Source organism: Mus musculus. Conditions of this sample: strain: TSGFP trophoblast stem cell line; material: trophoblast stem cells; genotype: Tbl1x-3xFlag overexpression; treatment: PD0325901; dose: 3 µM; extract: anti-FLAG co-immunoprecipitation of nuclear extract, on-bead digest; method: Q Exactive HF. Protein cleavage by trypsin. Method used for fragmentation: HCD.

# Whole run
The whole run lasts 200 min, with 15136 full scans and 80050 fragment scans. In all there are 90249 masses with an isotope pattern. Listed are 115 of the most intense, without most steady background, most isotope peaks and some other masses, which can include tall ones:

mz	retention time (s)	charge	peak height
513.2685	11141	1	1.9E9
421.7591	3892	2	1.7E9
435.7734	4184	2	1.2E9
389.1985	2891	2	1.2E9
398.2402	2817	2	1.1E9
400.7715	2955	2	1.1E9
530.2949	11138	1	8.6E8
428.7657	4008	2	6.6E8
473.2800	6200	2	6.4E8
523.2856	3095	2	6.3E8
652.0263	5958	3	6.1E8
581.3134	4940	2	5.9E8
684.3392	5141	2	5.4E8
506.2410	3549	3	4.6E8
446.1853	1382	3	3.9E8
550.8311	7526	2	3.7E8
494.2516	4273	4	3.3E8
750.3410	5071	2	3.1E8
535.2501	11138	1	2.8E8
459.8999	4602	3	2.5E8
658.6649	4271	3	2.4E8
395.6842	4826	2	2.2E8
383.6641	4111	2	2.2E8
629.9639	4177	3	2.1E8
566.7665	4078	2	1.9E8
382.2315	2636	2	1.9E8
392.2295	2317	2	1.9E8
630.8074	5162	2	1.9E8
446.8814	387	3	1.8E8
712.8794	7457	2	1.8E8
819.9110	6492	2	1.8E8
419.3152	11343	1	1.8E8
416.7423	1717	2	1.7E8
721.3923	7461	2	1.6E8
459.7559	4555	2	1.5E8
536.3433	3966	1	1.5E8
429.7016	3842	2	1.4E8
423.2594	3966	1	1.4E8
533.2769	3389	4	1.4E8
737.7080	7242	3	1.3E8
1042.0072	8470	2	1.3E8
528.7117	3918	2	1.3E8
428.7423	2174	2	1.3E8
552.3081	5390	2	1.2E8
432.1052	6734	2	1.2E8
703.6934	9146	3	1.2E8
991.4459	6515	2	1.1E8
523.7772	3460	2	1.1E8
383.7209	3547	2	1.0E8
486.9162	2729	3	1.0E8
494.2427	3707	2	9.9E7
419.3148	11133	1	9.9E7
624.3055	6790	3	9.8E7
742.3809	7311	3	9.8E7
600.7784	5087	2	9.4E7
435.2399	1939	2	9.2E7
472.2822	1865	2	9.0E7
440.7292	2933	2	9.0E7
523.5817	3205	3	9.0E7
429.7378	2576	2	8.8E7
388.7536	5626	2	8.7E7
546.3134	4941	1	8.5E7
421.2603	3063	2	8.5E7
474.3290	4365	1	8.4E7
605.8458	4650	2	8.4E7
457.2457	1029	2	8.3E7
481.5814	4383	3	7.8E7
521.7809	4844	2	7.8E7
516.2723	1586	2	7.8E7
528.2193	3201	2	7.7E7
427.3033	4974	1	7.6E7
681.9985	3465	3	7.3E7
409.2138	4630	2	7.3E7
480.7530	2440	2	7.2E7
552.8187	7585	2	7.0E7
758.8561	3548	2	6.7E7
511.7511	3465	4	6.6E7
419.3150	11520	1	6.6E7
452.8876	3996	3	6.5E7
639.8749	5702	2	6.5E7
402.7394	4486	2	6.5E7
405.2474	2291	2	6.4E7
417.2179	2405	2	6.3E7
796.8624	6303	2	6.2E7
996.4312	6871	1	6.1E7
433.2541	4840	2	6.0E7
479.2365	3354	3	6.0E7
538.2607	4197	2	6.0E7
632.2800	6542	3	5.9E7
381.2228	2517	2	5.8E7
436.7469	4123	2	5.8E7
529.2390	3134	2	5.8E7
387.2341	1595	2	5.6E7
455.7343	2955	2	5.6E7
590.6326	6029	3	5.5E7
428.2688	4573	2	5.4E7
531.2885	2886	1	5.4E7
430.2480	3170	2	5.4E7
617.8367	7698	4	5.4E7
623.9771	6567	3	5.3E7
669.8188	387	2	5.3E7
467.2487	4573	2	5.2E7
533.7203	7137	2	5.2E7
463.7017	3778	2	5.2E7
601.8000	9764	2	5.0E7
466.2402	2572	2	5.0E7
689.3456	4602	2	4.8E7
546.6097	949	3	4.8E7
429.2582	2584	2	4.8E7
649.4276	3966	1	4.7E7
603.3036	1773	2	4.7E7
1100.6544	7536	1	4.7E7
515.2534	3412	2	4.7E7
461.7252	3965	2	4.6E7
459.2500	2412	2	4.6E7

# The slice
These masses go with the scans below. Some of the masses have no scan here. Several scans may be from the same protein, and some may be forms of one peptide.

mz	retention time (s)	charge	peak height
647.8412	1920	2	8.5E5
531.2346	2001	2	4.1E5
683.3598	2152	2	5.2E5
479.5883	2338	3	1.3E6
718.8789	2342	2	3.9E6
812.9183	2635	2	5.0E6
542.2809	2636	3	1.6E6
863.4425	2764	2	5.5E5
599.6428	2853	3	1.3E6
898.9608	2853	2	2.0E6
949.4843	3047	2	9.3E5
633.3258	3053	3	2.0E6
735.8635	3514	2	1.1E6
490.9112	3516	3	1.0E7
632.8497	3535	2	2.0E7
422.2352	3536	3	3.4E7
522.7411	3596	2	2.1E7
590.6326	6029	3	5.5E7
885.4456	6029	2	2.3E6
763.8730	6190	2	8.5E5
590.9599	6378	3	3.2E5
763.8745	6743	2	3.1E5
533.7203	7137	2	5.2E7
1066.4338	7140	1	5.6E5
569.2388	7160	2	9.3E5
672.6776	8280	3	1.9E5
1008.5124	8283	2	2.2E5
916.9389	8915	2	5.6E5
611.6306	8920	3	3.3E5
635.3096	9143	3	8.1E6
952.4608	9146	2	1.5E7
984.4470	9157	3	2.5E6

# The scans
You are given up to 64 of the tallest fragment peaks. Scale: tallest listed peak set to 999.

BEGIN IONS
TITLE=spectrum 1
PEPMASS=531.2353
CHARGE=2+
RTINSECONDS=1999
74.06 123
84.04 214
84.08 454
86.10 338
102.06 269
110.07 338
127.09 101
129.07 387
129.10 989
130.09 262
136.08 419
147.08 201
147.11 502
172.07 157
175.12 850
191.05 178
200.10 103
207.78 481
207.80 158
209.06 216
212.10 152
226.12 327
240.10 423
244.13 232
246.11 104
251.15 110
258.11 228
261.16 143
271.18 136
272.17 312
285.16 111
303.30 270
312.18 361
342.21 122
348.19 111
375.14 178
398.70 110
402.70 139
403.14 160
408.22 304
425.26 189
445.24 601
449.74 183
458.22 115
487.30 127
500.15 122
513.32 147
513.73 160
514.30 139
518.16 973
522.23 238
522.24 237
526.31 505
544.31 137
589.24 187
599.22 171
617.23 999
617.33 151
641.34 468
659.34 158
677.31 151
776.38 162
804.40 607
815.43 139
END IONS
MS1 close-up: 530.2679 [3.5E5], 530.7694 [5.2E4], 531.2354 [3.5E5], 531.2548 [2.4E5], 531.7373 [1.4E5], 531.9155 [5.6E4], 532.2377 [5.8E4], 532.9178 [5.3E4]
Peptide call: EGGHDVPSNK + a sodium ion in place of a proton (+21.982 Da) (site open) (confidence 90%)
Peaks accounted for: 617.23 [b6+] | 129.10 [y1-H2O+] | 518.16 [b5+] | 445.24 [y4+] | 147.11 [y1+] | 84.08 [immonium K-NH3] | 110.07 [immonium H] | 130.09 [y1-NH3+] | 522.23 [precursor-H2O++] | 244.13 [y2-NH3+] | 209.06 [b2+] | 589.24 [a6+] | 375.14 [a4+] | 191.05 [b2-H2O+] | 599.22 [b6-H2O+] | 403.14 [b4+] | 659.34 [y6+] | 261.16 [y2+] | 544.31 [y5+] | 500.15 [b5-H2O+] | 348.19 [y3+] | 398.70 [y7++]

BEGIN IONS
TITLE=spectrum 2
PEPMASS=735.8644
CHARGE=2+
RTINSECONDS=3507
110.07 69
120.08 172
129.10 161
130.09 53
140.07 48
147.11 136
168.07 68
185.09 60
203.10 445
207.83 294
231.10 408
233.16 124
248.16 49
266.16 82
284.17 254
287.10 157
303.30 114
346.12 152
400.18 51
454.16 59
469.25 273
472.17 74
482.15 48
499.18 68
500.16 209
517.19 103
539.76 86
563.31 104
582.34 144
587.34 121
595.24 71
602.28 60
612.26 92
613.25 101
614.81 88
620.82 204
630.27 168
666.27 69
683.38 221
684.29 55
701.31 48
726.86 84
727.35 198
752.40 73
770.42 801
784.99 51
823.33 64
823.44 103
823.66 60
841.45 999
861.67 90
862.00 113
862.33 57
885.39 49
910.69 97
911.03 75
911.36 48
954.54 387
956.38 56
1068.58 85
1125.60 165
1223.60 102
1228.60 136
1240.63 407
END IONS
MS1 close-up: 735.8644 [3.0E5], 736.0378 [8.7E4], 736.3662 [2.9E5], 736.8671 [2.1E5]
Peptide call: TEDGNLASTLGQHK (confidence 99%)
Peaks accounted for: 841.45 [y8+] | 770.42 [y7+] | 203.10 [a2+] | 231.10 [b2+] | 1240.63 [y12+] | 954.54 [y9+] | 469.25 [y4+] | 284.17 [y2+] | 683.38 [y6+] | 500.16 [b5-NH3+] | 620.82 [y12++] | 727.35 [precursor-NH3++] | 630.27 [b6+] | 1125.60 [y11+] | 129.10 [y1-H2O+] | 287.10 [int(DGN)] | 346.12 [b3+] | 582.34 [y5+] | 147.11 [y1+] | 563.31 [y11++] | 517.19 [b5+] | 823.44 [y8-H2O+] | 1223.60 [y12-NH3+] | 613.25 [b6-NH3+] | 612.26 [b6-H2O+] | 1068.58 [y10+] | 726.86 [precursor-H2O++] | 266.16 [y2-H2O+] | 752.40 [y7-H2O+] | 110.07 [immonium H] | 499.18 [b5-H2O+] | 602.28 [a6+] | 684.29 [b7-NH3+] | 130.09 [y1-NH3+] | 400.18 [int(DGNL)] | 701.31 [b7+]

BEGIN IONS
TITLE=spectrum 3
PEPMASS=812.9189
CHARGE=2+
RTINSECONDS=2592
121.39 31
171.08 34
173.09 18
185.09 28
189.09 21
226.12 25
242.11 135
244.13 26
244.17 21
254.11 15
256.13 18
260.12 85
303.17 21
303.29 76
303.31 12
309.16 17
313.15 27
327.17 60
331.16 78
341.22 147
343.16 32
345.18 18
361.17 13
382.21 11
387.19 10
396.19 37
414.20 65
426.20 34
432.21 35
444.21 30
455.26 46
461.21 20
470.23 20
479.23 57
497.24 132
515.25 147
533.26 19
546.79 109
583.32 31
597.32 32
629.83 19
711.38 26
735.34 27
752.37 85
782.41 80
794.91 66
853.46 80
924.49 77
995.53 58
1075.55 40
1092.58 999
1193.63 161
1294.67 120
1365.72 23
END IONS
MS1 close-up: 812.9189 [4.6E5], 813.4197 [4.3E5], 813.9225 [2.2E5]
Peptide call: STAATTPAAAAQQNPPK (confidence 99%)
Peaks accounted for: 1092.58 [y11+] | 1193.63 [y12+] | 515.25 [b6-H2O+] | 341.22 [y3+] | 242.11 [b3-H2O+] | 1294.67 [y13+] | 546.79 [y11++] | 260.12 [b3+] | 853.46 [y8+] | 782.41 [y7+] | 331.16 [b4+] | 924.49 [y9+] | 414.20 [b5-H2O+] | 995.53 [y10+] | 455.26 [y4+] | 1075.55 [y11-NH3+] | 432.21 [b5+] | 171.08 [b2-H2O+] | 597.32 [y12++] | 583.32 [y5+] | 313.15 [b4-H2O+] | 244.13 [int(TAA)] | 711.38 [y6+] | 226.12 [int(TAA-H2O)] | 1365.72 [y14+] | 244.17 [y2+] | 189.09 [b2+] | 303.17 [a4+] | 533.26 [b6+] | 173.09 [int(TA)] | 345.18 [int(TAAT)] | 309.16 [int(NPP)] | 382.21 [int(PAAAA)]

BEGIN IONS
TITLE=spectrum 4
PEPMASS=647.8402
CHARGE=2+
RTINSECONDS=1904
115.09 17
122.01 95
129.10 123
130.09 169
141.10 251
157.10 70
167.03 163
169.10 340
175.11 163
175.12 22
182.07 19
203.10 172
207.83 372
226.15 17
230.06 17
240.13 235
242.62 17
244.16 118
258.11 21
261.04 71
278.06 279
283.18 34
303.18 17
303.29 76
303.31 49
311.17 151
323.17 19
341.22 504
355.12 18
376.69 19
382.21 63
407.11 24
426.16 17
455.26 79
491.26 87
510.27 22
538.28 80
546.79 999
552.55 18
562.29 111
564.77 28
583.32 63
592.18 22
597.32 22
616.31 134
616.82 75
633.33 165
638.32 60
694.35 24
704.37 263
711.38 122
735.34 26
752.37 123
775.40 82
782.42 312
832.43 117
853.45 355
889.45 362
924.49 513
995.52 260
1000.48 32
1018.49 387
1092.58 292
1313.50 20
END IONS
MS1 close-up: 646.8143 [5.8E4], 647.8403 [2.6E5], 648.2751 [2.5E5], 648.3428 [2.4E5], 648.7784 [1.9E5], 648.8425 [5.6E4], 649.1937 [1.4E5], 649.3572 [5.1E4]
Compared with scan 3, this peptide measures about 330.16 Da lighter. Shared peaks include scan 3's y6+, y7+, y8+, y9+, y10+, y11+, y11++ and y12++. Shifted by that mass: that scan's b6+ to 203.10 (b2+ here).
Peptide call: TTPAAAAQQNPPK (confidence 99%)
Peaks accounted for: 546.79 [y11++] | 924.49 [y9+] | 341.22 [y3+] | 853.45 [y8+] | 169.10 [int(PA)] | 782.42 [y7+] | 1092.58 [y11+] | 995.52 [y10+] | 141.10 [int(PA-CO)] | 240.13 [int(PAA)] | 203.10 [b2+] | 130.09 [y1-NH3+] | 175.11 [a2+] | 311.17 [int(PAAA)] | 129.10 [y1-H2O+] | 711.38 [y6+] | 244.16 [y2+] | 538.28 [y11-NH3++] | 455.26 [y4+] | 382.21 [int(PAAAA)] | 583.32 [y5+] | 694.35 [b8-H2O+] | 597.32 [y12++] | 510.27 [int(PAAAAQ)] | 226.15 [y2-H2O+]

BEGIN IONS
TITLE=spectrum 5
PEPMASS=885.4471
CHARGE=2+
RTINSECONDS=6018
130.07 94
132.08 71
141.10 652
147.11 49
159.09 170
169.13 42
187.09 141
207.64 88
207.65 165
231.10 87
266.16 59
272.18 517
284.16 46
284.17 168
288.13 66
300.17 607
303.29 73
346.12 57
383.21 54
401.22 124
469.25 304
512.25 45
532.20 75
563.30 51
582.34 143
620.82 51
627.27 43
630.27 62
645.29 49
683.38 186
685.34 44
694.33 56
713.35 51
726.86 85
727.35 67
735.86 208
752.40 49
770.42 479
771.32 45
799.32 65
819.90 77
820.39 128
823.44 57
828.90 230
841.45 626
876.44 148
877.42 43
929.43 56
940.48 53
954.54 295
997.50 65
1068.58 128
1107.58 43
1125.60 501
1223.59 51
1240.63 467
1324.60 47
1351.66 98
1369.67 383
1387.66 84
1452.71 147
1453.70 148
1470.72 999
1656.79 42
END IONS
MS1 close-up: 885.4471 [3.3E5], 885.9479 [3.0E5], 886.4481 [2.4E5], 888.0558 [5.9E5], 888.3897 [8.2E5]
Compared with scan 2, this peptide measures about 299.17 Da heavier. Shared peaks include that scan's y7+, y8+, y9+, y10+, y11+, y11++, y12+ and y12++. Shifted by that mass: that scan's b3+ to 645.29 (b5+ here), b6+ to 929.43 (b8+ here).
Peptide call: IWTEDGNLASTLGQHK (confidence 99%)
Peaks accounted for: 1470.72 [y14+] | 841.45 [y8+] | 300.17 [b2+] | 272.18 [a2+] | 1125.60 [y11+] | 770.42 [y7+] | 1240.63 [y12+] | 1369.67 [y13+] | 469.25 [y4+] | 954.54 [y9+] | 828.90 [y15++] | 735.86 [y14++] | 683.38 [y6+] | 159.09 [immonium W] | 284.17 [y2+] | 1453.70 [y14-NH3+] | 876.44 [precursor-H2O++] | 1452.71 [y14-H2O+] | 582.34 [y5+] | 1068.58 [y10+] | 820.39 [y15-NH3++] | 401.22 [b3+] | 1351.66 [y13-H2O+] | 231.10 [int(TE)] | 726.86 [y14-H2O++] | 819.90 [y15-H2O++] | 532.20 [int(WTED)] | 727.35 [y14-NH3++] | 288.13 [int(WT)] | 799.32 [b7-NH3+] | 266.16 [y2-H2O+] | 346.12 [int(TED)] | 823.44 [y8-H2O+] | 929.43 [b8+] | 383.21 [b3-H2O+] | 1223.59 [y12-NH3+] | 620.82 [y12++] | 563.30 [y11++] | 645.29 [b5+] | 147.11 [y1+] | 752.40 [y7-H2O+] | 512.25 [b4-H2O+] | 685.34 [y13++] | 627.27 [b5-H2O+] | 1107.58 [y11-H2O+] | 1656.79 [y15+]

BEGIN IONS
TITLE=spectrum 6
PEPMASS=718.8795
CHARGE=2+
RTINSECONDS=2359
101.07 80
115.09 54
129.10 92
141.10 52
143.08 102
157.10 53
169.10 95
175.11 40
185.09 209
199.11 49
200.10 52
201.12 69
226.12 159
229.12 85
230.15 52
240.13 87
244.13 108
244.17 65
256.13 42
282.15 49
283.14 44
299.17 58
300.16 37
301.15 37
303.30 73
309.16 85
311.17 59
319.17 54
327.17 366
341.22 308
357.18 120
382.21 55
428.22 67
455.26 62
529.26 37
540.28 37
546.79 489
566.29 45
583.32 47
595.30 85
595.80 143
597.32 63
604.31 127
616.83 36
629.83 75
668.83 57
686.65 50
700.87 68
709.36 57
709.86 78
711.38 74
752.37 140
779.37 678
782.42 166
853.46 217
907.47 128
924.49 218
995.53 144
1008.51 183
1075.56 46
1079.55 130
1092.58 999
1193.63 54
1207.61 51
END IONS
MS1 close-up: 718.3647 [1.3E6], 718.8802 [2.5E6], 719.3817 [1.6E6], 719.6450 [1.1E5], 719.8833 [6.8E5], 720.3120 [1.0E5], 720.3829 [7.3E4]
Against scan 4, the neutral mass is about 142.08 Da heavier. The peaks in common include that scan's y6+, y7+, y8+, y9+, y10+, y11+, y11++ and y12++.
Peptide call: AATTPAAAAQQNPPK (confidence 99%)
Peaks accounted for: 1092.58 [y11+] | 546.79 [y11++] | 327.17 [b4-H2O+] | 341.22 [y3+] | 924.49 [y9+] | 853.46 [y8+] | 782.42 [y7+] | 226.12 [b3-H2O+] | 995.53 [y10+] | 907.47 [y9-NH3+] | 244.13 [b3+] | 143.08 [b2+] | 169.10 [int(PA)] | 129.10 [y1-H2O+] | 240.13 [int(PAA)] | 309.16 [int(NPP)] | 101.07 [immonium Q] | 711.38 [y6+] | 244.17 [y2+] | 597.32 [y12++] | 455.26 [y4+] | 311.17 [int(PAAA)] | 382.21 [int(PAAAA)] | 1193.63 [y12+] | 115.09 [a2+] | 141.10 [int(PA-CO)] | 200.10 [int(AQ)] | 199.11 [int(TP)] | 282.15 [int(TTP-H2O)] | 583.32 [y5+] | 1075.56 [y11-NH3+] | 566.29 [b7-H2O+] | 300.16 [int(TTP)]

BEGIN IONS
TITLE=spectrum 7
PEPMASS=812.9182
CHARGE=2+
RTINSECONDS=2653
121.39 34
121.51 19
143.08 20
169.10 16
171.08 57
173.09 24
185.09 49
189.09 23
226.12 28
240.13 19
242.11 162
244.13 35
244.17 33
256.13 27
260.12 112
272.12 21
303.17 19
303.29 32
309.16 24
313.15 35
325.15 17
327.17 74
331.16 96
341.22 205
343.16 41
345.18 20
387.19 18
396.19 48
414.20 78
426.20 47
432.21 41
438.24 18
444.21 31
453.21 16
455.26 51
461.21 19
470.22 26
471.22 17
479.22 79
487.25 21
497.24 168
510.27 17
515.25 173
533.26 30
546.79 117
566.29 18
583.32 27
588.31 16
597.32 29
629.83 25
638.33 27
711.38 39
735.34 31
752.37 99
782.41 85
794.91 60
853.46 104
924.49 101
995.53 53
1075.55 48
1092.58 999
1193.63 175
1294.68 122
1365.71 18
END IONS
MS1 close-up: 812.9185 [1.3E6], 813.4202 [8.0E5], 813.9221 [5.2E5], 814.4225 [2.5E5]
The same precursor as scan 3. Shared peaks include that scan's y9+, y10+, y11+, y11++, y12+, y12++, y13+ and y14+.
Peptide call: STAATTPAAAAQQNPPK (confidence 99%)
Peaks accounted for: 1092.58 [y11+] | 341.22 [y3+] | 1193.63 [y12+] | 515.25 [b6-H2O+] | 242.11 [b3-H2O+] | 1294.68 [y13+] | 546.79 [y11++] | 260.12 [b3+] | 853.46 [y8+] | 924.49 [y9+] | 331.16 [b4+] | 782.41 [y7+] | 414.20 [b5-H2O+] | 171.08 [b2-H2O+] | 995.53 [y10+] | 455.26 [y4+] | 1075.55 [y11-NH3+] | 432.21 [b5+] | 711.38 [y6+] | 244.13 [int(TAA)] | 313.15 [b4-H2O+] | 244.17 [y2+] | 533.26 [b6+] | 597.32 [y12++] | 226.12 [int(TAA-H2O)] | 583.32 [y5+] | 173.09 [int(TA)] | 309.16 [int(NPP)] | 189.09 [b2+] | 143.08 [int(AA)] | 345.18 [int(TAAT)] | 240.13 [int(PAA)] | 303.17 [a4+] | 566.29 [y5-NH3+] | 438.24 [y4-NH3+] | 1365.71 [y14+] | 510.27 [int(PAAAAQ)] | 588.31 [y12-H2O++] | 169.10 [int(PA)]

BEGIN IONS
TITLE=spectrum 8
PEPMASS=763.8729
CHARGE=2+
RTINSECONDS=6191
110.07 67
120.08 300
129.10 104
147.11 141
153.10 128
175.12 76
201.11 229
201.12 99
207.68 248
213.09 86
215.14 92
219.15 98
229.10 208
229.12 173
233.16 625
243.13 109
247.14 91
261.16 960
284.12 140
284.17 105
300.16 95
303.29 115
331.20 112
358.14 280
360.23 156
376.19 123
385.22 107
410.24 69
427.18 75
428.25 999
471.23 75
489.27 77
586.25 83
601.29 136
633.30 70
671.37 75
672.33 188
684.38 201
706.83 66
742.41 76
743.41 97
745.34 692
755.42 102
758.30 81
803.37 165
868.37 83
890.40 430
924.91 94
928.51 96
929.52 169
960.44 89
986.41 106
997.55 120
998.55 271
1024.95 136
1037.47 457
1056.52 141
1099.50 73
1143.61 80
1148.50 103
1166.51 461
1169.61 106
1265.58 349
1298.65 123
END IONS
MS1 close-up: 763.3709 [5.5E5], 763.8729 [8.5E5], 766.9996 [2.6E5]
Peptide call: PMEIDGDVEIPPSK (confidence 99%)
Peaks accounted for: 428.25 [y4+] | 358.14 [b3+] | 201.11 [a2+] | 229.10 [b2+] | 1056.52 [y10+] | 147.11 [y1+] | 1298.65 [y12+] | 331.20 [y3+] | 986.41 [b9+] | 1169.61 [y11+] | 129.10 [y1-H2O+] | 586.25 [b5+] | 758.30 [b7+] | 471.23 [b4+] | 1099.50 [b10+] | 410.24 [y4-H2O+] | 706.83 [y13-NH3++]
Further peaks fit a co-eluting peptide: IFVEFSMASETHK, charge 2, m/z 763.37; its peaks: 261.16 [b2+] | 284.17 [y2+] | 360.23 [b3+] | 385.22 [y3+] | 489.27 [b4+] | 601.29 [y5+] | 803.37 [y7+] | 890.40 [y8+] | 1037.47 [y9+] | 1166.51 [y10+] | 1265.58 [y11+]

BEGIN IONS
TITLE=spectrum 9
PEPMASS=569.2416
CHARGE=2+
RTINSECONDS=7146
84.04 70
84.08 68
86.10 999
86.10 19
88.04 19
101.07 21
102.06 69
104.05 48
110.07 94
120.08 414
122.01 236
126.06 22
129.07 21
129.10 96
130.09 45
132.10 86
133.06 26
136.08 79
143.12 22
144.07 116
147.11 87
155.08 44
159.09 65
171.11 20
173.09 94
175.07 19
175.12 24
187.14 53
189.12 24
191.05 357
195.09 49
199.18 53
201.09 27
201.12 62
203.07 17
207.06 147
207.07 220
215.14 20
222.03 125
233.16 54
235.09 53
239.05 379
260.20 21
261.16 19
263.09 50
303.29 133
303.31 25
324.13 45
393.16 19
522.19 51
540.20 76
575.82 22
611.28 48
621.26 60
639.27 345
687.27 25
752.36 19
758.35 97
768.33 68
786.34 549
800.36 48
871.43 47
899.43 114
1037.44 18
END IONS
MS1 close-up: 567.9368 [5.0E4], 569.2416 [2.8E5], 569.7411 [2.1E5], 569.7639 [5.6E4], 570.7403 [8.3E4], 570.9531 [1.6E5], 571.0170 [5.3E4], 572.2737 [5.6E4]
Peptide call: GHESEVFIC[Methylthio]A (confidence 99%)
Peaks accounted for: 86.10 [immonium L/I] | 786.34 [b7+] | 120.08 [immonium F] | 239.05 [y2+] | 639.27 [b6+] | 899.43 [b8+] | 758.35 [a7+] | 110.07 [immonium H] | 540.20 [b5+] | 84.04 [immonium E-H2O] | 102.06 [immonium E] | 768.33 [b7-H2O+] | 621.26 [b6-H2O+] | 233.16 [int(FI-CO)] | 235.09 [int(IC[Methylthio]-CO)] | 522.19 [b5-H2O+] | 263.09 [int(IC[Methylthio])] | 195.09 [b2+] | 611.28 [a6+] | 871.43 [a8+] | 324.13 [b3+] | 261.16 [int(FI)]

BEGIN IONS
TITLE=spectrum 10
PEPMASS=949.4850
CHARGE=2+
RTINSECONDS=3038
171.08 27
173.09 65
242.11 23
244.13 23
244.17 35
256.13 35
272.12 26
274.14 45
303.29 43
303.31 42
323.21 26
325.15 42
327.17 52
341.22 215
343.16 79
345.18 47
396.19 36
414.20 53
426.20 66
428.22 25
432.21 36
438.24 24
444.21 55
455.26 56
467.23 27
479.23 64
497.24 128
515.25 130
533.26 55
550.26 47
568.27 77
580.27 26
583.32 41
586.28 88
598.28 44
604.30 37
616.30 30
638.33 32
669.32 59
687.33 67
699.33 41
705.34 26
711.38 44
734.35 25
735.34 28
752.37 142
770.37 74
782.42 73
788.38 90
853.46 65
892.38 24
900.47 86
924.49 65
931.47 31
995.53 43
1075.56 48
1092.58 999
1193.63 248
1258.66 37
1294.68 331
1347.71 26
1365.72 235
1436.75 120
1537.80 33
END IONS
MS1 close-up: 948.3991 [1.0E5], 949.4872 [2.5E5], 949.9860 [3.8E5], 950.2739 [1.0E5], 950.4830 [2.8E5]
Relative to scan 3, this peptide measures about 273.13 Da heavier. The peaks in common include scan 3's y7+, y8+, y9+, y10+, y11+, y12+, y13+ and y14+. Moved by the same mass: that scan's b3+ to 533.26 (b6+ here), b4+ to 604.30 (b7+ here), b5+ to 705.34 (b8+ here).
Peptide call: TATSTAATTPAAAAQQNPPK (confidence 99%)
Peaks accounted for: 1092.58 [y11+] | 1294.68 [y13+] | 1193.63 [y12+] | 1365.72 [y14+] | 341.22 [y3+] | 515.25 [b6-H2O+] | 1436.75 [y15+] | 788.38 [b9-H2O+] | 586.28 [b7-H2O+] | 343.16 [b4-H2O+] | 782.42 [y7+] | 687.33 [b8-H2O+] | 924.49 [y9+] | 173.09 [b2+] | 853.46 [y8+] | 455.26 [y4+] | 533.26 [b6+] | 444.21 [b5-H2O+] | 1075.56 [y11-NH3+] | 345.18 [int(TAAT)] | 274.14 [b3+] | 711.38 [y6+] | 995.53 [y10+] | 583.32 [y5+] | 604.30 [b7+] | 244.17 [y2+] | 256.13 [b3-H2O+] | 1537.80 [y16+] | 705.34 [b8+] | 1347.71 [y14-H2O+] | 323.21 [y3-H2O+] | 438.24 [y4-NH3+] | 244.13 [int(TAA)]

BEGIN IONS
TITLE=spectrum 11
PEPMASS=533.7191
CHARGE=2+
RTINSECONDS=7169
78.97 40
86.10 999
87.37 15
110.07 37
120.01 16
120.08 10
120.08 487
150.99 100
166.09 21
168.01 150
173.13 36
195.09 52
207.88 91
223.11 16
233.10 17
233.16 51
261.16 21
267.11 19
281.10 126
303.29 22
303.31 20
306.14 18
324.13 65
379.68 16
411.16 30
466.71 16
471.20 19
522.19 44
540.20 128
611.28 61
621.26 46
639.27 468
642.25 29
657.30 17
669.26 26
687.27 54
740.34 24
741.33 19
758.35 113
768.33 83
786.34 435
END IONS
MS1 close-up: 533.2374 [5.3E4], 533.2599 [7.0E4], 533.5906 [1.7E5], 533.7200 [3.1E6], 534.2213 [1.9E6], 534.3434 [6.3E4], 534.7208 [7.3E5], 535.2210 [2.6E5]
Compared with scan 9, the neutral mass is about 71.04 Da lighter. Shared peaks include scan 9's b2+, b3+, b5+, b6+ and b7+.
Peptide call: GHESEVFIC[Methylthio] (confidence 99%)
Peaks accounted for: 86.10 [immonium L/I] | 120.08 [immonium F] | 639.27 [b6+] | 786.34 [b7+] | 168.01 [y1+] | 540.20 [b5+] | 281.10 [y2+] | 758.35 [a7+] | 768.33 [b7-H2O+] | 324.13 [b3+] | 611.28 [a6+] | 195.09 [b2+] | 233.16 [int(FI-CO)] | 621.26 [b6-H2O+] | 522.19 [b5-H2O+] | 110.07 [immonium H] | 411.16 [b4+] | 261.16 [int(FI)] | 267.11 [int(HE)]

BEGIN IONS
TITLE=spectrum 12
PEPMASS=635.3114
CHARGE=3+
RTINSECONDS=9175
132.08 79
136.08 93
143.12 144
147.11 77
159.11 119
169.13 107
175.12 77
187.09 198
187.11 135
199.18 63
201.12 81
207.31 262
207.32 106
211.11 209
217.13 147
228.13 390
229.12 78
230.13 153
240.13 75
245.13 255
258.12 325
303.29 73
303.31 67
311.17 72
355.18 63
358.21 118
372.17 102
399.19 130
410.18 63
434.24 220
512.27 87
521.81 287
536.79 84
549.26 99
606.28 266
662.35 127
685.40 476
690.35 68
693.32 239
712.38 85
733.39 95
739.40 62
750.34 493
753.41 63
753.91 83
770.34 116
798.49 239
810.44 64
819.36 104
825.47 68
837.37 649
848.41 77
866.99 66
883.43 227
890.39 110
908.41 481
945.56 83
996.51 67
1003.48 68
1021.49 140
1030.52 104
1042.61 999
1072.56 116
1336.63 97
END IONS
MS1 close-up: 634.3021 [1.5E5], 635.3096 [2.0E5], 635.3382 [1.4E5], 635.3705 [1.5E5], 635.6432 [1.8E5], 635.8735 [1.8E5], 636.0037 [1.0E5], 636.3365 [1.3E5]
Peptide call: AWNPVSDLLASGSGDSTAR (confidence 99%)
Peaks accounted for: 837.37 [y9+] | 750.34 [y8+] | 908.41 [y10+] | 258.12 [b2+] | 606.28 [y6+] | 693.32 [y7+] | 883.43 [b8+] | 434.24 [y4+] | 230.13 [a2+] | 1021.49 [y11+] | 399.19 [int(PVSD)] | 770.34 [b7+] | 890.39 [y10-H2O+] | 819.36 [y9-H2O+] | 372.17 [b3+] | 549.26 [y5+] | 1336.63 [y14+] | 512.27 [int(PVSDL)] | 175.12 [y1+] | 311.17 [int(NPV)] | 1003.48 [y11-H2O+] | 996.51 [b9+] | 410.18 [y9-H2O++]

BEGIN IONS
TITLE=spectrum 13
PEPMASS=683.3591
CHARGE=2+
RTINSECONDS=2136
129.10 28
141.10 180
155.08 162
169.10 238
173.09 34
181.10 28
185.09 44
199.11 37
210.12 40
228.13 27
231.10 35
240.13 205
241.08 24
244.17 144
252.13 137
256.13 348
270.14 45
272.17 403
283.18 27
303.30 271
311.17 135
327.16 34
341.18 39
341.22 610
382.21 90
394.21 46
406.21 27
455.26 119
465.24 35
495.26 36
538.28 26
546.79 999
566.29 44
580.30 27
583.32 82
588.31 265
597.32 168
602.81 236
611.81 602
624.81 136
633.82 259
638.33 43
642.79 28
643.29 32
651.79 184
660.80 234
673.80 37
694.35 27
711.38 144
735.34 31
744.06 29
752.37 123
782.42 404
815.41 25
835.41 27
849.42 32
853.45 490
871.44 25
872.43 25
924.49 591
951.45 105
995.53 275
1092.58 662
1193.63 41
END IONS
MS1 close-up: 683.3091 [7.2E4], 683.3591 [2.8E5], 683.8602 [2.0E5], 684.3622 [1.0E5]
Against scan 4, this peptide measures about 71.04 Da heavier. Recurring here: scan 4's y6+, y7+, y8+, y9+, y10+, y11+, y11++ and y12++.
Peptide call: ATTPAAAAQQNPPK (confidence 99%)
Peaks accounted for: 546.79 [y11++] | 1092.58 [y11+] | 341.22 [y3+] | 924.49 [y9+] | 853.45 [y8+] | 782.42 [y7+] | 256.13 [b3-H2O+] | 995.53 [y10+] | 588.31 [y12-H2O++] | 169.10 [int(PA)] | 240.13 [int(PAA)] | 141.10 [int(PA-CO)] | 597.32 [y12++] | 155.08 [b2-H2O+] | 244.17 [y2+] | 711.38 [y6+] | 252.13 [int(TPA-H2O)] | 311.17 [int(PAAA)] | 455.26 [y4+] | 382.21 [int(PAAAA)] | 583.32 [y5+] | 270.14 [int(TPA)] | 566.29 [b7-H2O+] | 1193.63 [y12+] | 341.18 [int(TPAA)] | 199.11 [int(TP)] | 495.26 [b6-H2O+] | 173.09 [b2+] | 181.10 [int(TP-H2O)] | 129.10 [y1-H2O+] | 694.35 [y6-NH3+] | 538.28 [y11-NH3++]

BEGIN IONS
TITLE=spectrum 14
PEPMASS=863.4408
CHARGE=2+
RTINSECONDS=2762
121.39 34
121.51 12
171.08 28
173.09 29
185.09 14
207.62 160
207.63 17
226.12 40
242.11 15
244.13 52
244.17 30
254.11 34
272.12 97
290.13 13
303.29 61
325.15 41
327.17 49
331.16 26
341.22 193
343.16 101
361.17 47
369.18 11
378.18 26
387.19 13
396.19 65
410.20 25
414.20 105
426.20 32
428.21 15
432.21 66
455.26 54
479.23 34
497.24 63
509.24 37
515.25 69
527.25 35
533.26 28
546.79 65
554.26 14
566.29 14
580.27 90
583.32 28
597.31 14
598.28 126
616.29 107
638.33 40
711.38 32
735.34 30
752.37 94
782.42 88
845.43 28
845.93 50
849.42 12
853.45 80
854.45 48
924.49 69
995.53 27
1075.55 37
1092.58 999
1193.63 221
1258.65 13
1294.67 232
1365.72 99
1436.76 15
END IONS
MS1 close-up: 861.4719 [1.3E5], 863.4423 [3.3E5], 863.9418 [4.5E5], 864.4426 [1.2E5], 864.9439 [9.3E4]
Relative to scan 3, this peptide measures about 101.04 Da heavier. Shared peaks include that scan's y9+, y10+, y11+, y11++, y12+, y12++, y13+ and y14+. Shifted by that mass: that scan's b2+ to 290.13 (b3+ here), b3+ to 361.17 (b4+ here), b4+ to 432.21 (b5+ here), b5+ to 533.26 (b6+ here).
Peptide call: TSTAATTPAAAAQQNPPK (confidence 99%)
Peaks accounted for: 1092.58 [y11+] | 1294.67 [y13+] | 1193.63 [y12+] | 341.22 [y3+] | 616.29 [b7-H2O+] | 414.20 [b5-H2O+] | 343.16 [b4-H2O+] | 1365.72 [y14+] | 272.12 [b3-H2O+] | 782.42 [y7+] | 853.45 [y8+] | 924.49 [y9+] | 515.25 [b6-H2O+] | 432.21 [b5+] | 546.79 [y11++] | 455.26 [y4+] | 244.13 [int(TAA)] | 361.17 [b4+] | 226.12 [int(TAA-H2O)] | 1075.55 [y11-NH3+] | 711.38 [y6+] | 244.17 [y2+] | 173.09 [int(TA)] | 533.26 [b6+] | 583.32 [y5+] | 171.08 [b2-H2O+] | 995.53 [y10+] | 331.16 [int(STAA)] | 1436.76 [y15+] | 597.31 [y12++] | 566.29 [y5-NH3+] | 290.13 [b3+]

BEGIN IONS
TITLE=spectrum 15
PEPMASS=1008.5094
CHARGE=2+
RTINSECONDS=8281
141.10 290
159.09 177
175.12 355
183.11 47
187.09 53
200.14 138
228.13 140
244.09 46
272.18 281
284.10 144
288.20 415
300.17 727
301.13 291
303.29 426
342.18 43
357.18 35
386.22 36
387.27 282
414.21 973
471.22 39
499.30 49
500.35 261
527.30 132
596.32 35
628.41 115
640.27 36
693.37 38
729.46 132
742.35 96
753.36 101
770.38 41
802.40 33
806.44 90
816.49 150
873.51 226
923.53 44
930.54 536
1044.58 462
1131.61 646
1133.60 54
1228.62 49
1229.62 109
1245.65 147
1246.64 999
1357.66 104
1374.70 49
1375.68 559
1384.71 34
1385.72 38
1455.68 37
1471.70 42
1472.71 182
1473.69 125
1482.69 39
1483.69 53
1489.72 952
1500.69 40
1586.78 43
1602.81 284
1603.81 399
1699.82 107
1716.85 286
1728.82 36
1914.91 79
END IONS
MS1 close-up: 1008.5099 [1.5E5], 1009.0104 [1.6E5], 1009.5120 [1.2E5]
Peptide call: IWNLNEN[Deamidated]SNGGSTQLVLR (confidence 99%)
Peaks accounted for: 1246.64 [y12+] | 414.21 [b3+] | 1489.72 [y14+] | 300.17 [b2+] | 1131.61 [y11+] | 1375.68 [y13+] | 930.54 [y9+] | 1044.58 [y10+] | 288.20 [y2+] | 1603.81 [y15+ 13C] | 175.12 [y1+] | 301.13 [int(WN)] | 1716.85 [y16+] | 1602.81 [y15+] | 387.27 [y3+] | 272.18 [a2+] | 500.35 [y4+] | 873.51 [y8+] | 1472.71 [y14-NH3+] | 159.09 [immonium W] | 816.49 [y7+] | 228.13 [int(NL)] | 200.14 [int(NL-CO)] | 729.46 [y6+] | 527.30 [b4+] | 628.41 [y5+] | 1229.62 [y12-NH3+] | 1699.82 [y16-NH3+] | 1357.66 [y13-H2O+] | 753.36 [b6-NH3+] | 1228.62 [y12-H2O+] | 499.30 [a4+] | 244.09 [int(NE)] | 342.18 [int(NLN)] | 1471.70 [y14-H2O+] | 770.38 [b6+] | 471.22 [int(NLNE)] | 1728.82 [b16+] | 386.22 [a3+] | 357.18 [int(LNE)]

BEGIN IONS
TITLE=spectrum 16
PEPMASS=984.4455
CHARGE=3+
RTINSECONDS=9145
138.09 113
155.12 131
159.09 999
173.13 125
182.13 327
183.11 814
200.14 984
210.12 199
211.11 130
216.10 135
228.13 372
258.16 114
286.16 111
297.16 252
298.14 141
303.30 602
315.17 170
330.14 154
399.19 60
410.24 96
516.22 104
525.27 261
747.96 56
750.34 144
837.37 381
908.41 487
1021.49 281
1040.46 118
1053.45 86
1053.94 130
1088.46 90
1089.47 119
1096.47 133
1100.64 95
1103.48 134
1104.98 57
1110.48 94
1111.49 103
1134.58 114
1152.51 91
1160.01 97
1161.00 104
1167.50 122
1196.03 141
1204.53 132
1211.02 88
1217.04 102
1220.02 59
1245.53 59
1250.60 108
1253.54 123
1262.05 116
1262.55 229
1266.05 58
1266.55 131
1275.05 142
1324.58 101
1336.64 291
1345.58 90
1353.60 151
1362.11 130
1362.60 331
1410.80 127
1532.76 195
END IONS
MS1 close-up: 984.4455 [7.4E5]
Compared with scan 12, this peptide measures about 1047.40 Da heavier. The peaks in common include that scan's y8+, y9+, y10+, y11+ and y14+.
Peptide call: GHESEVFIC[Methylthio]AWNPVSDLLASGSGDSTAR (confidence 90%)
Peaks accounted for: 159.09 [immonium W] | 908.41 [y10+] | 837.37 [y9+] | 1336.64 [y14+] | 1021.49 [y11+] | 1532.76 [y16+] | 1353.60 [b26++] | 750.34 [y8+] | 216.10 [int(ASG)] | 1134.58 [y12+] | 399.19 [int(PVSD)]

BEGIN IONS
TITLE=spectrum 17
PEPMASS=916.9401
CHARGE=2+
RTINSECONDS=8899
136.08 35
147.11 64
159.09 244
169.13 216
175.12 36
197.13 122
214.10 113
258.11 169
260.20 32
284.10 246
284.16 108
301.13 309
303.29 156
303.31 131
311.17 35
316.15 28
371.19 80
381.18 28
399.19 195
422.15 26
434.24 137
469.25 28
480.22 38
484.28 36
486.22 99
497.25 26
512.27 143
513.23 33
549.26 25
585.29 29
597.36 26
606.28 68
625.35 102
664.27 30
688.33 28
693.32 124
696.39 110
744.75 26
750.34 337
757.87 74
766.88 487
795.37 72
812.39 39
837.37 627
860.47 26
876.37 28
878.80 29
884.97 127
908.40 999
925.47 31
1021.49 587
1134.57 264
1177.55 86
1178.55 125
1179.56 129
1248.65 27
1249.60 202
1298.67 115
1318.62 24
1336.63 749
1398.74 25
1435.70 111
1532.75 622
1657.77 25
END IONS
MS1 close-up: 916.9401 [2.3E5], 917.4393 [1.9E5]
Against scan 12, this peptide measures about 71.05 Da lighter. Shared peaks include that scan's y5+, y6+, y7+, y8+, y9+, y10+, y11+ and y14+. Shifted by that mass: scan 12's b8+ to 812.39 (b7+ here), b9+ to 925.47 (b8+ here).
Peptide call: WNPVSDLLASGSGDSTAR (confidence 99%)
Peaks accounted for: 908.40 [y10+] | 1336.63 [y14+] | 837.37 [y9+] | 1532.75 [y16+] | 1021.49 [y11+] | 766.88 [y16++] | 750.34 [y8+] | 301.13 [b2+] | 1134.57 [y12+] | 284.10 [b2-NH3+] | 159.09 [immonium W] | 169.13 [int(PV-CO)] | 1249.60 [y13+] | 399.19 [int(PVSD)] | 512.27 [int(PVSDL)] | 434.24 [y4+] | 693.32 [y7+] | 197.13 [int(PV)] | 1435.70 [y15+] | 284.16 [int(PVS)] | 625.35 [int(PVSDLL)] | 757.87 [y16-H2O++] | 795.37 [b7-NH3+] | 606.28 [y6+] | 812.39 [b7+] | 480.22 [b4-NH3+] | 175.12 [y1+] | 311.17 [int(NPV)] | 925.47 [b8+] | 316.15 [int(SDL)] | 469.25 [a4+] | 497.25 [b4+] | 549.26 [y5+] | 1318.62 [y14-H2O+]

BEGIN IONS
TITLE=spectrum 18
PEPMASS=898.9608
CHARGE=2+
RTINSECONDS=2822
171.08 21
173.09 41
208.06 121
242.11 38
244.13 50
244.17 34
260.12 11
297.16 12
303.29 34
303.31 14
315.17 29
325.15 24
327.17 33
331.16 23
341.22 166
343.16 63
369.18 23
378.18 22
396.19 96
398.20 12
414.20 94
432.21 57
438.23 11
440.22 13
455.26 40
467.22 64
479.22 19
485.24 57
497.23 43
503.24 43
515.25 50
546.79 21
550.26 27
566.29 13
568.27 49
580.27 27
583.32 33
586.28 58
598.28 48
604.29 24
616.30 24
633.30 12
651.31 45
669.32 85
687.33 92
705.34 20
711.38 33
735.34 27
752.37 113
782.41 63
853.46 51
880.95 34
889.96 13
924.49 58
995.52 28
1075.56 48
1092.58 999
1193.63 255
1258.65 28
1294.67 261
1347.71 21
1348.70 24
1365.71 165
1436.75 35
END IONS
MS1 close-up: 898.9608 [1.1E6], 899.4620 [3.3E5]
Relative to scan 14, the neutral mass is about 71.04 Da heavier. Recurring here: that scan's y9+, y10+, y11+, y11++, y12+, y13+, y14+ and y15+. Shifted by that mass: that scan's b4+ to 432.21 (b5+ here), b5+ to 503.24 (b6+ here), b6+ to 604.29 (b7+ here).
Peptide call: ATSTAATTPAAAAQQNPPK (confidence 99%)
Peaks accounted for: 1092.58 [y11+] | 1294.67 [y13+] | 1193.63 [y12+] | 341.22 [y3+] | 1365.71 [y14+] | 414.20 [b5-H2O+] | 687.33 [b8-H2O+] | 343.16 [b4-H2O+] | 782.41 [y7+] | 924.49 [y9+] | 586.28 [b7-H2O+] | 432.21 [b5+] | 485.24 [b6-H2O+] | 853.46 [y8+] | 244.13 [int(TAA)] | 1075.56 [y11-NH3+] | 503.24 [b6+] | 173.09 [b2+] | 455.26 [y4+] | 242.11 [b3-H2O+] | 1436.75 [y15+] | 244.17 [y2+] | 583.32 [y5+] | 711.38 [y6+] | 995.52 [y10+] | 604.29 [b7+] | 1348.70 [y14-NH3+] | 331.16 [int(STAA)] | 546.79 [y11++] | 1347.71 [y14-H2O+] | 705.34 [b8+] | 566.29 [y5-NH3+] | 889.96 [precursor-H2O++] | 260.12 [b3+] | 438.23 [y4-NH3+]

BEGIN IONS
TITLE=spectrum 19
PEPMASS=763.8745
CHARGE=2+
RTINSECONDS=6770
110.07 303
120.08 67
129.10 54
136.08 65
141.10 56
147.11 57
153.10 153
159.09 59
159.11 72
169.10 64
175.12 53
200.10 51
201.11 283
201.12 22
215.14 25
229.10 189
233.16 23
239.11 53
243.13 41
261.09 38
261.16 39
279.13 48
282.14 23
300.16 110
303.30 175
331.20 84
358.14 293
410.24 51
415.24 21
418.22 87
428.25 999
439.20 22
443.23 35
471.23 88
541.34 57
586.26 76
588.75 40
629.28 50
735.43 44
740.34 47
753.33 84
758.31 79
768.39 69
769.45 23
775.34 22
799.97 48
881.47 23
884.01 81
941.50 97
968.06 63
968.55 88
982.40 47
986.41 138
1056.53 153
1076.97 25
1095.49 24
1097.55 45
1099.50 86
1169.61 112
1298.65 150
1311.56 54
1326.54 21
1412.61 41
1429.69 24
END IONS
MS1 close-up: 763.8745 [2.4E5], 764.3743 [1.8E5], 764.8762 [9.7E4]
Same precursor as scan 8, but 10 min later. Shared peaks include scan 8's b9+, b10+, y1+, y3+, y4+, y10+, y11+ and y12+.
Peptide call: PMEIDGDVEIPPSK (confidence 99%)
Peaks accounted for: 428.25 [y4+] | 358.14 [b3+] | 201.11 [a2+] | 229.10 [b2+] | 1056.53 [y10+] | 1298.65 [y12+] | 986.41 [b9+] | 1169.61 [y11+] | 941.50 [y9+] | 471.23 [b4+] | 1099.50 [b10+] | 331.20 [y3+] | 758.31 [b7+] | 586.26 [b5+] | 541.34 [y5+] | 147.11 [y1+] | 129.10 [y1-H2O+] | 410.24 [y4-H2O+] | 243.13 [int(EI)] | 261.09 [int(ME)] | 443.23 [a4+] | 215.14 [int(EI-CO)] | 1429.69 [y13+] | 282.14 [int(PPS)] | 769.45 [y7+]

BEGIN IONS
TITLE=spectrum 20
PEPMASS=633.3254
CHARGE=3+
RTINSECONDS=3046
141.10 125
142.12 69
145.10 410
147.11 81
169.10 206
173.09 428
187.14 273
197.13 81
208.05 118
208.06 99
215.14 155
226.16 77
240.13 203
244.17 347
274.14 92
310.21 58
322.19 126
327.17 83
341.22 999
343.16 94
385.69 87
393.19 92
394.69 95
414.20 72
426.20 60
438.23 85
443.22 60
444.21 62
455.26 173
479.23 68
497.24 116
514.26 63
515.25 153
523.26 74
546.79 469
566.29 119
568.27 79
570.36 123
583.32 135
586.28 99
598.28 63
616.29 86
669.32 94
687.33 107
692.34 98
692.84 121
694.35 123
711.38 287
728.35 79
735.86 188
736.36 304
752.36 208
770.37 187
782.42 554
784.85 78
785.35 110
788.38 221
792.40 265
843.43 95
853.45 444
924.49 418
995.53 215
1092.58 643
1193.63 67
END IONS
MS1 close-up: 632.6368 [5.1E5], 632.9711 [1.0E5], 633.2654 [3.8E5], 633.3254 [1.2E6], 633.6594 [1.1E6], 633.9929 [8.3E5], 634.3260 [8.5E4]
The same neutral mass as scan 10, at another charge and at about the same time. Recurring here: that scan's y5+, y6+, y7+, y8+, y9+, y10+, y11+ and y12+.
Peptide call: TATSTAATTPAAAAQQNPPK (confidence 99%)
Peaks accounted for: 341.22 [y3+] | 1092.58 [y11+] | 782.42 [y7+] | 546.79 [y11++] | 853.45 [y8+] | 173.09 [b2+] | 924.49 [y9+] | 145.10 [a2+] | 244.17 [y2+] | 711.38 [y6+] | 788.38 [b9-H2O+] | 995.53 [y10+] | 169.10 [int(PA)] | 240.13 [int(PAA)] | 455.26 [y4+] | 515.25 [b6-H2O+] | 583.32 [y5+] | 141.10 [int(PA-CO)] | 694.35 [y6-NH3+] | 566.29 [y5-NH3+] | 687.33 [b8-H2O+] | 586.28 [b7-H2O+] | 343.16 [b4-H2O+] | 274.14 [b3+] | 438.23 [y4-NH3+] | 147.11 [y1+] | 226.16 [y2-H2O+] | 1193.63 [y12+] | 444.21 [b5-H2O+]

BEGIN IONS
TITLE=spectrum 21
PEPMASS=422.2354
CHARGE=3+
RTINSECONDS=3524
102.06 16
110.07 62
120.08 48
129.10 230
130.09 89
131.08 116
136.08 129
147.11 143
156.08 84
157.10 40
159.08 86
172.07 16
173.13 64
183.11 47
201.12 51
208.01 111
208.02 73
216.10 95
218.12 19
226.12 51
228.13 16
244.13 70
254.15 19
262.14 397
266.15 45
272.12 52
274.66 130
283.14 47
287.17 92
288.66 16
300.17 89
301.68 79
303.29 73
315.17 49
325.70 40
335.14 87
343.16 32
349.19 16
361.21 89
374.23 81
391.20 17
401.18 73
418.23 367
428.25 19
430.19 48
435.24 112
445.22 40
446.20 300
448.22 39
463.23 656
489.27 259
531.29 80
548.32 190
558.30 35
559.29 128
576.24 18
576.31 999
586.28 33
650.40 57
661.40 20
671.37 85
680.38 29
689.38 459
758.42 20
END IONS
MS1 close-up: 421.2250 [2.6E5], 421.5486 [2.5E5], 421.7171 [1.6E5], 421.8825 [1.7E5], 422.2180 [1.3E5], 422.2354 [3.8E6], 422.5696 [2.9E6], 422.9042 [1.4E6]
Peptide call: KGNYILSAGVDK (confidence 99%)
Peaks accounted for: 463.23 [b4+] | 262.14 [y2+] | 418.23 [y4+] | 446.20 [b4-NH3+] | 489.27 [y5+] | 129.10 [y1-H2O+] | 147.11 [y1+] | 136.08 [immonium Y] | 559.29 [b5-NH3+] | 131.08 [int(SA-CO)] | 435.24 [a4+] | 216.10 [int(SAG)] | 130.09 [y1-NH3+] | 300.17 [b3+] | 361.21 [y3+] | 335.14 [int(GNY)] | 159.08 [int(SA)] | 671.37 [y7-H2O+] | 244.13 [y2-H2O+] | 173.13 [int(LS-CO)] | 272.12 [int(GVD)] | 201.12 [int(LS)] | 315.17 [int(SAGV)] | 183.11 [int(LS-H2O)] | 283.14 [b3-NH3+] | 445.22 [b4-H2O+] | 157.10 [int(GV)] | 448.22 [int(GNYI)] | 343.16 [int(AGVD)] | 758.42 [b7-H2O+] | 391.20 [int(NYI)] | 172.07 [int(GN)] | 228.13 [int(AGV)] | 288.66 [b5++]

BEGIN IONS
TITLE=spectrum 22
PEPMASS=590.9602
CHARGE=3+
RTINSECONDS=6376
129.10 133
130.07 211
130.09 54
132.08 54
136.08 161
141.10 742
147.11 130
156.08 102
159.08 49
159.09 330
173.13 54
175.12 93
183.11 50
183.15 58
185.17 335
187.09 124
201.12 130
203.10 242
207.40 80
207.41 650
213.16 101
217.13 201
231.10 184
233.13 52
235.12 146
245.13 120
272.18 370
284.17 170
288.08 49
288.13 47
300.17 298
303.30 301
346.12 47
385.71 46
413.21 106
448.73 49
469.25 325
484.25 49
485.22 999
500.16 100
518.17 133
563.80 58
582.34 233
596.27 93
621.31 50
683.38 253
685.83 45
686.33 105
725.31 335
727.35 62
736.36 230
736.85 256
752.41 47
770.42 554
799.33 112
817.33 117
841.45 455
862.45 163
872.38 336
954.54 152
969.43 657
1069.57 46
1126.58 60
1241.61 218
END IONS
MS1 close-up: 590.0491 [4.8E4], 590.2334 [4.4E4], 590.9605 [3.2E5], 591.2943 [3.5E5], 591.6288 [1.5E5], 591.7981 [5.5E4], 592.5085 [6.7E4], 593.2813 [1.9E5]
Compared with scan 5, this peptide measures about 0.98 Da heavier. Shared peaks include that scan's y1+, y2+, y4+, y5+, y6+, y7+, y8+ and y9+. Moved by the same mass, divided by the ion's charge: scan 5's y10+ to 1069.57, y11+ to 1126.58, y11++ to 563.80, y12+ to 1241.61, y12++ to 621.31.
Peptide call: IWTEDGN[Deamidated]LASTLGQHK (confidence 99%)
Peaks accounted for: 770.42 [y7+] | 841.45 [y8+] | 272.18 [a2+] | 159.09 [immonium W] | 469.25 [y4+] | 300.17 [b2+] | 736.85 [y14++ 13C] | 683.38 [y6+] | 582.34 [y5+] | 736.36 [y14++] | 1241.61 [y12+] | 284.17 [y2+] | 954.54 [y9+] | 129.10 [y1-H2O+] | 147.11 [y1+] | 817.33 [b7+] | 799.33 [b7-H2O+] | 727.35 [y14-H2O++] | 1126.58 [y11+] | 563.80 [y11++] | 130.09 [y1-NH3+] | 621.31 [y12++] | 288.08 [int(DGN[Deamidated])] | 346.12 [int(TED)] | 752.41 [y7-H2O+] | 1069.57 [y10+] | 385.71 [y7++] | 685.83 [y13++]

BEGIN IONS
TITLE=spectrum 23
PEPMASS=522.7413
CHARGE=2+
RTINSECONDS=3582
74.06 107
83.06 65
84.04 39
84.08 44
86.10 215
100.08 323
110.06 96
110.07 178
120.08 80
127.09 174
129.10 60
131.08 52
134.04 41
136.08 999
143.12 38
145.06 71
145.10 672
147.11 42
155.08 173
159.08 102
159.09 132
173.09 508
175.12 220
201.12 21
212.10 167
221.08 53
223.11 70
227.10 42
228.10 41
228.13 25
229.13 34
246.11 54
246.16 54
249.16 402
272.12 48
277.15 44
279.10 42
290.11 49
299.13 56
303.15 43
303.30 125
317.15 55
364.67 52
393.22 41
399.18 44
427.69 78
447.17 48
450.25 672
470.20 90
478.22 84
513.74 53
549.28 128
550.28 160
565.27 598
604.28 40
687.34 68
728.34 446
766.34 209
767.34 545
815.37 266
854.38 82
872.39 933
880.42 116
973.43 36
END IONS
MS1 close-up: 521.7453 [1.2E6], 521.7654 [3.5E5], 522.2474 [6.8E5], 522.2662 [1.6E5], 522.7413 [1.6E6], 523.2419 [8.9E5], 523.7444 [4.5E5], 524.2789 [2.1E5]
Peptide call: ATGSYDGFAR (confidence 99%)
Peaks accounted for: 136.08 [immonium Y] | 872.39 [y8+] | 450.25 [y4+] | 145.10 [a2+] | 565.27 [y5+] | 173.09 [b2+] | 728.34 [y6+] | 815.37 [y7+] | 175.12 [y1+] | 155.08 [b2-H2O+] | 212.10 [b3-H2O+] | 74.06 [immonium T] | 159.08 [int(TG)] | 478.22 [y9-H2O++] | 854.38 [y8-H2O+] | 120.08 [immonium F] | 427.69 [y8-H2O++] | 145.06 [int(GS)] | 299.13 [b4-H2O+] | 317.15 [b4+] | 246.16 [y2+] | 246.11 [int(TGS)] | 513.74 [precursor-H2O++] | 364.67 [y6++] | 131.08 [int(TG-CO)] | 399.18 [y7-H2O++] | 279.10 [int(YD)] | 393.22 [y3+] | 228.10 [int(TGS-H2O)] | 973.43 [y9+] | 229.13 [y2-NH3+]

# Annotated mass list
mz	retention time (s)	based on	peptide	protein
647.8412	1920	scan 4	TTPAAAAQQNPPK	Tbl1x
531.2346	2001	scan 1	EGGHDVPSNK and a sodium ion in place of a proton (+21.982 Da), position not fixed by the fragments	Tbl1x
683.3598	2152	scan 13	ATTPAAAAQQNPPK	Tbl1x
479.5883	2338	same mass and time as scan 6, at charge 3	AATTPAAAAQQNPPK	Tbl1x
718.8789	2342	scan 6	AATTPAAAAQQNPPK	Tbl1x
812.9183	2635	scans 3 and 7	STAATTPAAAAQQNPPK	Tbl1x
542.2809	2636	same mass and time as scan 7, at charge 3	STAATTPAAAAQQNPPK	Tbl1x
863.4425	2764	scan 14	TSTAATTPAAAAQQNPPK	Tbl1x
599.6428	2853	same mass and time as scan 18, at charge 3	ATSTAATTPAAAAQQNPPK	Tbl1x
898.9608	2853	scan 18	ATSTAATTPAAAAQQNPPK	Tbl1x
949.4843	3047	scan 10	TATSTAATTPAAAAQQNPPK	Tbl1x
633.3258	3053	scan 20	TATSTAATTPAAAAQQNPPK	Tbl1x
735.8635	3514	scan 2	TEDGNLASTLGQHK	Tbl1x
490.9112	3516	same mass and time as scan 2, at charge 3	TEDGNLASTLGQHK	Tbl1x
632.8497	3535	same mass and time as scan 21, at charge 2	KGNYILSAGVDK	Tbl1x
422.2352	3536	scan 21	KGNYILSAGVDK	Tbl1x
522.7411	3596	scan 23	ATGSYDGFAR	Tbl1x (or a close relative)
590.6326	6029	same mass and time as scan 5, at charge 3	IWTEDGNLASTLGQHK	Tbl1x
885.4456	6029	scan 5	IWTEDGNLASTLGQHK	Tbl1x
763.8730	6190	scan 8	PMEIDGDVEIPPSK	Tbl1x
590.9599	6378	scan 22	IWTEDGN[Deamidated]LASTLGQHK	Tbl1x
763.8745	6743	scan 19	PMEIDGDVEIPPSK	Tbl1x
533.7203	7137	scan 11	GHESEVFIC[Methylthio]	Tbl1x (or a close relative)
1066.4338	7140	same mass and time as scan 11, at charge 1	GHESEVFIC[Methylthio]	Tbl1x (or a close relative)
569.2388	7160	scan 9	GHESEVFIC[Methylthio]A	Tbl1x (or a close relative)
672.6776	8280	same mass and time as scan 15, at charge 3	IWNLNEN[Deamidated]SNGGSTQLVLR	Tbl1x
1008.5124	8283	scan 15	IWNLNEN[Deamidated]SNGGSTQLVLR	Tbl1x
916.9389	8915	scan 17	WNPVSDLLASGSGDSTAR	Tbl1x (or a close relative)
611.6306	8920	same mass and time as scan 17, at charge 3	WNPVSDLLASGSGDSTAR	Tbl1x (or a close relative)
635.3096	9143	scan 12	AWNPVSDLLASGSGDSTAR	Tbl1x (or a close relative)
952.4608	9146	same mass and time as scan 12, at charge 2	AWNPVSDLLASGSGDSTAR	Tbl1x (or a close relative)
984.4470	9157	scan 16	GHESEVFIC[Methylthio]AWNPVSDLLASGSGDSTAR	Tbl1x (or a close relative)

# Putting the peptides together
- Scans 1, 2, 3, 4, 5, 6, 7, 8, 9, 10, 11, 12, 13, 14, 15, 16, 17, 18, 19, 20, 21, 22 and 23: 19 peptides of F-box-like/WD repeat-containing protein TBL1X (Tbl1x, Q9QXE7). These scans cover residues 120-139, 161-174, 180-225, 230-239, 254-279 and 290-301 of its 527 residues. 6 of the peptides could also come from a close relative.